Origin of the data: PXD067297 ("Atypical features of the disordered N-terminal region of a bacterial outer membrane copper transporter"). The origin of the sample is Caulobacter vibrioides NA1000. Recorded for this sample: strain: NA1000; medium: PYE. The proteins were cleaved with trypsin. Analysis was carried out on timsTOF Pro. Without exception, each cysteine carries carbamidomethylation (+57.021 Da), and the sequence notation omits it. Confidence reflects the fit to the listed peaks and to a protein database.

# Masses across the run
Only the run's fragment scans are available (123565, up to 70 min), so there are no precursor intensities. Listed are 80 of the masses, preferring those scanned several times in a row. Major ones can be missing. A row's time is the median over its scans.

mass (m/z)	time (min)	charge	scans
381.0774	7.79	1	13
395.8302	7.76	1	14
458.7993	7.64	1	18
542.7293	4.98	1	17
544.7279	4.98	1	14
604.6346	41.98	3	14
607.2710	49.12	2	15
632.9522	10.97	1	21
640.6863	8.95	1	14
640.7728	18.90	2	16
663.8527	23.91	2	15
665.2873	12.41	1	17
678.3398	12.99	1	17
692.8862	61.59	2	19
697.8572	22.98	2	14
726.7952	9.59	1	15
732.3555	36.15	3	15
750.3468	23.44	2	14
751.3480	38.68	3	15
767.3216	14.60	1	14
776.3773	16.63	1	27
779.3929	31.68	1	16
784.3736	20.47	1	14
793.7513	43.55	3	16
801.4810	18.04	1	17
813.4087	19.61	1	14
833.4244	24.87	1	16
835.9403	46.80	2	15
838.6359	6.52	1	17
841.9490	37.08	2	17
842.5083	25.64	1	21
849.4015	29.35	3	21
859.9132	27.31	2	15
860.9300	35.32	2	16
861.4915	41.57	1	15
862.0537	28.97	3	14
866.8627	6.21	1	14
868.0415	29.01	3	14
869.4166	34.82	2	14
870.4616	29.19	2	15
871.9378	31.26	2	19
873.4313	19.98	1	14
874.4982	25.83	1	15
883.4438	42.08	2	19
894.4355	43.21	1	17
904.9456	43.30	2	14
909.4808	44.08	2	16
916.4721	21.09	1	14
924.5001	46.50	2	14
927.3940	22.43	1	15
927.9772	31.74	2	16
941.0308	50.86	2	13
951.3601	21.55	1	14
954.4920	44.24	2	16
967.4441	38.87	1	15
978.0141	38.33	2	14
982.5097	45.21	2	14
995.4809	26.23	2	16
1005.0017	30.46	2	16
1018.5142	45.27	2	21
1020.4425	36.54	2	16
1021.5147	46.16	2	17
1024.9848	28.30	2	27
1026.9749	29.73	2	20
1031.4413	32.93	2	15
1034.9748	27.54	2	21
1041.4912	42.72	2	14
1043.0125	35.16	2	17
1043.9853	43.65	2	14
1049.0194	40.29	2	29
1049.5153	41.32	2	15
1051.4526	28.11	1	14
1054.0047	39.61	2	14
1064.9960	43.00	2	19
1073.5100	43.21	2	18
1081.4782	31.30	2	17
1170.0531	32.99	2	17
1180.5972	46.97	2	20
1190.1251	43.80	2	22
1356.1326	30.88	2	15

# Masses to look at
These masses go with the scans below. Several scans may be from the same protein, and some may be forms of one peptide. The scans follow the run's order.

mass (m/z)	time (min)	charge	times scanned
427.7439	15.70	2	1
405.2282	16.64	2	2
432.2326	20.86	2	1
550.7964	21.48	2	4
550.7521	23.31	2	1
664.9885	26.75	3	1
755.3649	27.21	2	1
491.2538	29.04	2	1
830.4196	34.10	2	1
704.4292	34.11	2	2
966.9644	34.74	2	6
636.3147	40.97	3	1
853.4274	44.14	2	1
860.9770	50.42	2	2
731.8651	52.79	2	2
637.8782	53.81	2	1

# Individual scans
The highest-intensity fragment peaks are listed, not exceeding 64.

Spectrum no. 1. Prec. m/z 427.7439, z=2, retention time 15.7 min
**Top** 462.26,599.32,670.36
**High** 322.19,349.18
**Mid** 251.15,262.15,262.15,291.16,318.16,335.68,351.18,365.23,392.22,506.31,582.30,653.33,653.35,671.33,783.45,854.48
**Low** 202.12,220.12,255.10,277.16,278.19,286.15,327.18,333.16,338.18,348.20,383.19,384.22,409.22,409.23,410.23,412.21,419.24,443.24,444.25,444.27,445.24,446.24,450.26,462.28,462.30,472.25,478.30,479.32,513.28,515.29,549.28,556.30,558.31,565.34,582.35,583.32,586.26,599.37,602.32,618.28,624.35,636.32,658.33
Fragment annotation: y2 (262.15); y3 (349.18); y4 (462.26); y5 (599.32); y6 (670.36); y6^2+ (335.68); y7 (783.45); y7^2+ (392.22); b5 (506.31); y4-H2O (444.25); y4-NH3 (445.24); y5-NH3 (582.30); y5-H2O^2+ (291.16); y6-NH3 (653.33); precursor-NH3^2+ (419.24); precursor (854.48); int HL (251.15); int IAH (322.19); int HLS (338.18); int AHLS (409.22)
Best candidate: AIAHLSSR [99%]

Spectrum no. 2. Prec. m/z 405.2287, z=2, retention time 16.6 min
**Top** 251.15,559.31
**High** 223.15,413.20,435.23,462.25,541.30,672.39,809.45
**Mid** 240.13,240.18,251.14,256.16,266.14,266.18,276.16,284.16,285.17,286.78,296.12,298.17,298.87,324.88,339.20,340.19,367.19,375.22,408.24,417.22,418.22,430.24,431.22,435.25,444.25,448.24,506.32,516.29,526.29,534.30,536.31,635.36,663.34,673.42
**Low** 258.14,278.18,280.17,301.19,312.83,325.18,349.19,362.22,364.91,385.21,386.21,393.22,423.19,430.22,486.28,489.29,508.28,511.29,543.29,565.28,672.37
Fragment annotation: y2 (276.16); y3 (375.22); y4 (462.25); y5 (559.31); y6 (672.39); b2 (251.15); b4 (435.23); b5 (534.30); b6 (663.34); y2-H2O (258.14); y4-H2O (444.25); y5-H2O (541.30); b4-H2O (417.22); b5-H2O (516.29); a2 (223.15); precursor (809.45); int LPS (298.17); int PSVE (413.20)
Best candidate: HLPSVEK [99%]

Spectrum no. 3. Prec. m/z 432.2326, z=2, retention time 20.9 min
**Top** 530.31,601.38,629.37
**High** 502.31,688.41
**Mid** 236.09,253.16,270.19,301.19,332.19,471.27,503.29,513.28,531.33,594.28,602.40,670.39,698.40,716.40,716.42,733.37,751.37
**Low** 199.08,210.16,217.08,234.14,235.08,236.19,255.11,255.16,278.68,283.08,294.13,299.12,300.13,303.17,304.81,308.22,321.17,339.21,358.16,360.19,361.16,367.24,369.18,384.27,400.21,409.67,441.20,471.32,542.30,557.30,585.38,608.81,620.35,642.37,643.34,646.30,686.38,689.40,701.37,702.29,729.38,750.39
Fragment annotation: y5 (594.28); y6 (750.39); b2 (270.19); b3 (367.24); b4 (530.31); b5 (629.37); b6 (716.42); y2-H2O (217.08); b2-NH3 (253.16); b4-NH3 (513.28); b6-H2O (698.40); a4 (502.31); a5 (601.38); a6 (688.41); int PYV (360.19)
Best candidate: IRPYVSE [99%]

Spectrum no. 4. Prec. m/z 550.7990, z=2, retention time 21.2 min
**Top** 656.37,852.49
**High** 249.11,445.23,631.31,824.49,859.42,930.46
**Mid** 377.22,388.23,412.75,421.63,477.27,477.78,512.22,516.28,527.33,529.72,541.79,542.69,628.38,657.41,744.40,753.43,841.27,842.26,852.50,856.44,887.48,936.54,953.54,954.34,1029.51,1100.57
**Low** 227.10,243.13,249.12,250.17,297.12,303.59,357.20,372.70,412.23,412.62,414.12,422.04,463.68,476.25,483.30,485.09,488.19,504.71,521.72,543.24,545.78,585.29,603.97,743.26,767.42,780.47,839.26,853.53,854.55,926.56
Fragment annotation: y2 (249.11); y4 (445.23); b5 (527.33); b6 (656.37); b7 (753.43); b7^2+ (377.22); b8 (852.49); b9 (953.54); b9^2+ (477.27); a6 (628.38); a8 (824.49); precursor-H2O^2+ (541.79); int EP (227.10)
Best candidate: IRGTVEPVTE [95%]

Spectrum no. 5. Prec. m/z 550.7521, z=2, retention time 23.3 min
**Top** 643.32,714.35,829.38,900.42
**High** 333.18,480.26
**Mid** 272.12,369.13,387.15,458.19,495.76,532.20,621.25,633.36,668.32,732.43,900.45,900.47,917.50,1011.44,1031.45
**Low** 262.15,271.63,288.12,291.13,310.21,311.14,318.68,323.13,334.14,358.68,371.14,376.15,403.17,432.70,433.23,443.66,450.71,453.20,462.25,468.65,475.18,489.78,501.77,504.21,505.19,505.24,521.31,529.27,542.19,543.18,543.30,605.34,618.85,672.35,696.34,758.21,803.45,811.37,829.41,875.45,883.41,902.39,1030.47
Fragment annotation: y2 (262.15); y3 (333.18); y4 (480.26); y5 (643.32); y6 (714.35); y7 (829.38); y8 (900.42); y8^2+ (450.71); b3 (272.12); b4 (387.15); b5 (458.19); b6 (621.25); y4-H2O (462.25); y6-H2O (696.34); y7-H2O (811.37); y9-H2O (1011.44); b4-H2O (369.13); int YF (311.14)
Best candidate: AEADAYFASR [99%]

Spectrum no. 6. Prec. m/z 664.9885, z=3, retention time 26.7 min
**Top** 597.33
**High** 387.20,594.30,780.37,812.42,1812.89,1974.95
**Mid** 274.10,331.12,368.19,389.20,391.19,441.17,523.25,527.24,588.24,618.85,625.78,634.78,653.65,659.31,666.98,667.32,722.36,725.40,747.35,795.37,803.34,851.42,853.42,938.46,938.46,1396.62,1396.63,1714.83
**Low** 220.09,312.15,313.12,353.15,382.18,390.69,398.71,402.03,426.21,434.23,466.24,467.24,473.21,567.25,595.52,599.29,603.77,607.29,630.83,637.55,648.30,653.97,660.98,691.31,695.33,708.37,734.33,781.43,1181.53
Fragment annotation: y3 (387.20); y5 (597.33); y6 (725.40); y7 (812.42); y11^2+ (607.29); b3 (353.15); b4 (466.24); b5 (523.25); b6 (594.30); b7 (780.37); b7^2+ (390.69); b8 (851.42); b8^2+ (426.21); b9 (938.46); b10^2+ (527.24); b11 (1181.53); b12^2+ (634.78); b13 (1396.62); b14^2+ (747.35); y6-NH3 (708.37); b7-NH3^2+ (382.18); b12-H2O^2+ (625.78); b15-NH3^2+ (795.37); precursor-NH3^3+ (659.31); int ASD (274.10); int SDQ (331.12)
Best candidate: HSQIGAWASDQSQPLPDR [99%]

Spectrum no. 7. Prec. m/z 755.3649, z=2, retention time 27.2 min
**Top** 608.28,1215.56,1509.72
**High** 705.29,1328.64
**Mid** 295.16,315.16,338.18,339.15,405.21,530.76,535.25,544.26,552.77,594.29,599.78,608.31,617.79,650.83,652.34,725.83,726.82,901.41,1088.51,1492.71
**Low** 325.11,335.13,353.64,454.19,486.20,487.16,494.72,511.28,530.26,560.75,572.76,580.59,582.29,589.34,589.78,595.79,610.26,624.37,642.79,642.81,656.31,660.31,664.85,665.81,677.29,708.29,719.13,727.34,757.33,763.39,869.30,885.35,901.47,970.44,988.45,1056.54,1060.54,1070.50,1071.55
Fragment annotation: y2 (295.16); y9 (1056.54); y10^2+ (594.29); b5 (454.19); b7 (705.29); b9 (901.41); b10 (988.45); b10^2+ (494.72); b11^2+ (544.26); b12 (1215.56); b12^2+ (608.28); b13 (1328.64); y3-H2O (405.21); b10-H2O (970.44); b10-NH3^2+ (486.20); b11-NH3 (1070.50); b11-H2O^2+ (535.25); b12-NH3^2+ (599.78); b13-NH3^2+ (656.31); a7 (677.29); precursor (1509.72); int PVSVQ (511.28); int PVSVQL (624.37)
Best candidate: AGGHMNHPVSVQLY [98%]

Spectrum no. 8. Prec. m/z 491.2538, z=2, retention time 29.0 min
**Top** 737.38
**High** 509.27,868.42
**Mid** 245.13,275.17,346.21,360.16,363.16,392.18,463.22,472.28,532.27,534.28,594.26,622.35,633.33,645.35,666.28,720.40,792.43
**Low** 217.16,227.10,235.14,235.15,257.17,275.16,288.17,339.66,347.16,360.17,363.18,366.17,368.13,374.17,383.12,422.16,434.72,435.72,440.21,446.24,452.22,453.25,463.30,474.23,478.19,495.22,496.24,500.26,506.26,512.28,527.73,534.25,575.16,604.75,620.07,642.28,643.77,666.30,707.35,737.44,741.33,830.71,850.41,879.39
Fragment annotation: y3 (275.17); y4 (346.21); y5 (509.27); y6 (622.35); y7 (737.38); y8 (868.42); y8^2+ (434.72); b2 (245.13); b3 (360.16); b6 (707.35); y8-H2O (850.41); int YAAG (363.16); int DLY (392.18); int DLYA (463.22)
Best candidate: LMDLYAAGK [99%]

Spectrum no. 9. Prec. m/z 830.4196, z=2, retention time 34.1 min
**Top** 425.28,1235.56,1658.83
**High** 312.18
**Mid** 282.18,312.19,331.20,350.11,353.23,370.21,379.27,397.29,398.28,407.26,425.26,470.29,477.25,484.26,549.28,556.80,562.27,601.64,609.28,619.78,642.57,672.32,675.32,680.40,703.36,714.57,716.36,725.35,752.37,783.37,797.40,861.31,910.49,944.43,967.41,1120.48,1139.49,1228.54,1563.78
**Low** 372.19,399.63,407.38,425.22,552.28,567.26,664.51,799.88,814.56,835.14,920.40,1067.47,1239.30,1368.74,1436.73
Fragment annotation: y4 (552.28); y9 (1067.47); y11 (1235.56); b3 (312.19); b4 (425.28); b7 (680.40); y10-H2O (1120.48); y11-H2O^2+ (609.28); b4-H2O (407.26)
Best candidate: PTLIPASPSEDDYVR [45%]

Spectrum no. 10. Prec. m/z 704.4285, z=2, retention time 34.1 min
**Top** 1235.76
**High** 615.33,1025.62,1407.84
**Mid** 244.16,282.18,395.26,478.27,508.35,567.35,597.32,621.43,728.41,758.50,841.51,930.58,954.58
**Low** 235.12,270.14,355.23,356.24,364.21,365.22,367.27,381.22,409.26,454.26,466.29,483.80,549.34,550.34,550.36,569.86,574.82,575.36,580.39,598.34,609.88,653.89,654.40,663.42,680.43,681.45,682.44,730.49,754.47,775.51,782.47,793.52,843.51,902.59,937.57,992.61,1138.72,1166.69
Fragment annotation: y2 (244.16); y3 (381.22); y4 (478.27); y5 (615.33); y6 (728.41); y7 (841.51); y8 (954.58); y9 (1025.62); y10 (1138.72); y10^2+ (569.86); y11 (1235.76); y12^2+ (653.89); b3 (270.14); b5 (454.26); b6 (567.35); b7 (680.43); b8 (793.52); b9 (930.58); y8-NH3 (937.57); b4-H2O (365.22); b6-H2O (549.34); b8-H2O (775.51); precursor (1407.84); int HP (235.12); int API (282.18); int PIAL (395.26); int PIALI (508.35); int PIALIL (621.43)
Best candidate: TAPIALILHPHPK [99%]

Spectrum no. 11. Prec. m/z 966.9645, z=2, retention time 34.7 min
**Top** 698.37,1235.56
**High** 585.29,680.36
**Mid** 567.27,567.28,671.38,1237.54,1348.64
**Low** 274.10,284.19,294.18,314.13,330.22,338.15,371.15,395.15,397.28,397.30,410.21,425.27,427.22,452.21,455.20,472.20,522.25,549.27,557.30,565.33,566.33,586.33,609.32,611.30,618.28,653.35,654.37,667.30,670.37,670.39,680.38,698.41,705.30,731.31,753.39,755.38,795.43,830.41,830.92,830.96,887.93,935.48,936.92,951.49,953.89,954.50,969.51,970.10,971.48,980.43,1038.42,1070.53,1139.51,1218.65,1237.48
Fragment annotation: y5 (667.30); y8 (980.43); y11 (1235.56); y11^2+ (618.28); y12 (1348.64); y15^2+ (830.41); y16^2+ (887.93); b3 (274.10); b4 (371.15); b5 (472.20); b6 (585.29); b7 (698.37); b8 (795.43); b6-H2O (567.27); b7-H2O (680.36); b10-H2O (935.48); a6 (557.30); int DPT (314.13); int PTLI (425.27); int DPTL (427.22)
Best candidate: SADPTLIPASPSEDDYVR [99%]

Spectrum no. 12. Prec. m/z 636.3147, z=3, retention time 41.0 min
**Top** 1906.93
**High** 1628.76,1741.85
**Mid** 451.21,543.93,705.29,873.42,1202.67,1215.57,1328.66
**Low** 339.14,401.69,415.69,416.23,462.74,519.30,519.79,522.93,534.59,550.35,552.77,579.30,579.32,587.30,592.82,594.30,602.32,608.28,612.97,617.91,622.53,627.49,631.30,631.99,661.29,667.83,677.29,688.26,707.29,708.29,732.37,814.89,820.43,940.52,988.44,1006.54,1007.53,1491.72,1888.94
Against scan 7, this peptide measures about 397.21 Da heavier. Shared peaks include scan 7's b7, b10, b12, b12^2+ and b13.
Fragment annotation: y3 (416.23); y4 (579.30); y6 (820.43); y8 (1006.54); y10 (1202.67); b7 (705.29); b9^2+ (451.21); b10 (988.44); b12 (1215.57); b12^2+ (608.28); b13 (1328.66); b14 (1491.72); b15 (1628.76); b15^2+ (814.89); b16 (1741.85); y10-H2O^2+ (592.82); b7-NH3 (688.26); a7 (677.29); precursor (1906.93)
Best candidate: AGGHMNHPVSVQLYHLF [99%]

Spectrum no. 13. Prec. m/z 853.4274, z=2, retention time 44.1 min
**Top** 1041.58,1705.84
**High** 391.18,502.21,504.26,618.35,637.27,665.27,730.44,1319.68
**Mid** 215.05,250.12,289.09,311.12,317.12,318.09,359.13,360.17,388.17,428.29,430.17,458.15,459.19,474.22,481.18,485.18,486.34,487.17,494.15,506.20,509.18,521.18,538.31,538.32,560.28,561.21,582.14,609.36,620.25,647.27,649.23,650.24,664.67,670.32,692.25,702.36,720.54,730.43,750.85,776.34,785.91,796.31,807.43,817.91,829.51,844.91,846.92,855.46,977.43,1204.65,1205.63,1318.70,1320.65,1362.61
Fragment annotation: y3 (391.18); y4 (504.26); y6 (730.44); y7 (829.51); y9 (1041.58); y10 (1204.65); y11 (1318.70); y14^2+ (817.91); b3 (289.09); b4 (388.17); b5 (502.21); b6 (665.27); b5-NH3 (485.18); b6-H2O (647.27); a4 (360.17); a6 (637.27); precursor-NH3^2+ (844.91); precursor (1705.84); int PDVLI (538.32)
Best candidate: ACGVNYPDVLIIEDK [99%]

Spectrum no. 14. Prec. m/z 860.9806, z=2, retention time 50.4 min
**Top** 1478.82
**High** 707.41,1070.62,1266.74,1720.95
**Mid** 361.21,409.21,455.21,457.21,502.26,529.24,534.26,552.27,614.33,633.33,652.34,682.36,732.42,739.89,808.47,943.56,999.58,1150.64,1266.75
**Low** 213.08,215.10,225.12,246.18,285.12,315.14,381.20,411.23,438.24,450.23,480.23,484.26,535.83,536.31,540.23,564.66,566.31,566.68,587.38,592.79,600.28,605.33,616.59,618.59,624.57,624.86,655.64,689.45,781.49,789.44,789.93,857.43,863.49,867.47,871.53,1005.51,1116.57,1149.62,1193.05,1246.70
Fragment annotation: y2 (246.18); y3 (361.21); y5 (587.38); y8 (871.53); y10 (999.58); y11 (1070.62); y13 (1266.74); y15 (1478.82); b4 (455.21); b5 (552.27); y13-H2O^2+ (624.86); b2-H2O (225.12); b5-H2O (534.26); b6-H2O (633.33); b12-H2O (1116.57); precursor (1720.95); int PDPV (409.21)
Best candidate: ELPDPVAGAGQVLIDVK [99%]

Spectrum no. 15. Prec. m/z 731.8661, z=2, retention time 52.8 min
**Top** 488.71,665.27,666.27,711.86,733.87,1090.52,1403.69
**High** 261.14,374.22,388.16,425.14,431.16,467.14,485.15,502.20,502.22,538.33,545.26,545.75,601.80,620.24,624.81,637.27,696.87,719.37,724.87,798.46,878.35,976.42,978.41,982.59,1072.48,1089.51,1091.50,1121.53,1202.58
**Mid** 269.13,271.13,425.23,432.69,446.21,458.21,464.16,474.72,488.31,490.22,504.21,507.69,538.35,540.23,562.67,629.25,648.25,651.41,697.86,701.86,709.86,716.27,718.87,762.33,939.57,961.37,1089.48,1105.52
Against scan 13, this peptide measures about 243.12 Da lighter. The peaks in common include that scan's b5 and b6. Moved by the same mass: that scan's y4 to 261.14 (y2 here), y9 to 798.46 (y7 here).
Fragment annotation: y2 (261.14); y3 (374.22); y7 (798.46); b4 (388.16); b5 (502.20); b6 (665.27); b7 (762.33); b9 (976.42); b10 (1089.51); b11 (1202.58); b6-NH3 (648.25); b10-NH3 (1072.48); a6 (637.27); int PDVLII (651.41)
Best candidate: ACGVNYPDVLIIE [99%]

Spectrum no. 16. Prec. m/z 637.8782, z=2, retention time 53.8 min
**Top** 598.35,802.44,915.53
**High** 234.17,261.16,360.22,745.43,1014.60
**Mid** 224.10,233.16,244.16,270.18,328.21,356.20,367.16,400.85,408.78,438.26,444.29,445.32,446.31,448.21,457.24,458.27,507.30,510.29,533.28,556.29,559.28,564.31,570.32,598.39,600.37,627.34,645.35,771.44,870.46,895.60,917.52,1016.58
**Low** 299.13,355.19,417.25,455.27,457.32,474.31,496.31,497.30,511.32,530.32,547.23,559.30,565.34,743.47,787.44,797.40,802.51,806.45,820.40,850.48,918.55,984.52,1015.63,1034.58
Fragment annotation: y2 (244.16); y6 (598.35); y7 (745.43); y8 (802.44); y9 (915.53); y9^2+ (458.27); y10 (1014.60); b2 (261.16); b3 (360.22); a2 (233.16); int VIGF (417.25)
Best candidate: FLVIGFPSGIPK [99%]

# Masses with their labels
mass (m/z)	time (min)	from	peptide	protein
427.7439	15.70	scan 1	AIAHLSSR	Quinone oxidoreductase (A0A0H3C4H1)
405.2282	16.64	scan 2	HLPSVEK	Alpha/beta hydrolase family protein (A0A0H3C8L2)
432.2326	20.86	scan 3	IRPYVSE	Quinone oxidoreductase (A0A0H3C4H1)
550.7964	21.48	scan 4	IRGTVEPVTE	pdxH
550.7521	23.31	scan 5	AEADAYFASR	pdxH
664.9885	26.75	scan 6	HSQIGAWASDQSQPLPDR	pdxH
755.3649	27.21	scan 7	AGGHMNHPVSVQLY	Alpha/beta hydrolase family protein (A0A0H3C8L2)
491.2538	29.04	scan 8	LMDLYAAGK	Quinone oxidoreductase (A0A0H3C4H1)
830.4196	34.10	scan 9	PTLIPASPSEDDYVR (only a guess)	pdxH, if the peptide is right
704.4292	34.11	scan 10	TAPIALILHPHPK	Alpha/beta hydrolase family protein (A0A0H3C8L2)
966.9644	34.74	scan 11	SADPTLIPASPSEDDYVR	pdxH
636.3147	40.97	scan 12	AGGHMNHPVSVQLYHLF	Alpha/beta hydrolase family protein (A0A0H3C8L2)
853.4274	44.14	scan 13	ACGVNYPDVLIIEDK	Quinone oxidoreductase (A0A0H3C4H1)
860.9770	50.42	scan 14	ELPDPVAGAGQVLIDVK	Quinone oxidoreductase (A0A0H3C4H1)
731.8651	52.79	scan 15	ACGVNYPDVLIIE	Quinone oxidoreductase (A0A0H3C4H1)
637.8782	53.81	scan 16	FLVIGFPSGIPK	Quinone oxidoreductase (A0A0H3C4H1)

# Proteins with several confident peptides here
- Scans 1, 3, 8, 13, 14, 15 and 16: 7 peptides of Quinone oxidoreductase (CCNA_00095, A0A0H3C4H1). These scans cover residues 19-50, 242-253, 289-304 and 314-321 of its 332 residues.
- Scans 2, 7, 10 and 12: 4 peptides of Alpha/beta hydrolase family protein (CCNA_01943, A0A0H3C8L2). These scans cover residues 24-53 and 195-201 of its 216 residues.
- Scans 4, 5, 6 and 11: 4 peptides of Pyridoxine/pyridoxamine 5'-phosphate oxidase (pdxH, B8H292). These scans cover residues 2-19, 118-137 and 140-157 of its 222 residues. Scan 9 may belong here too.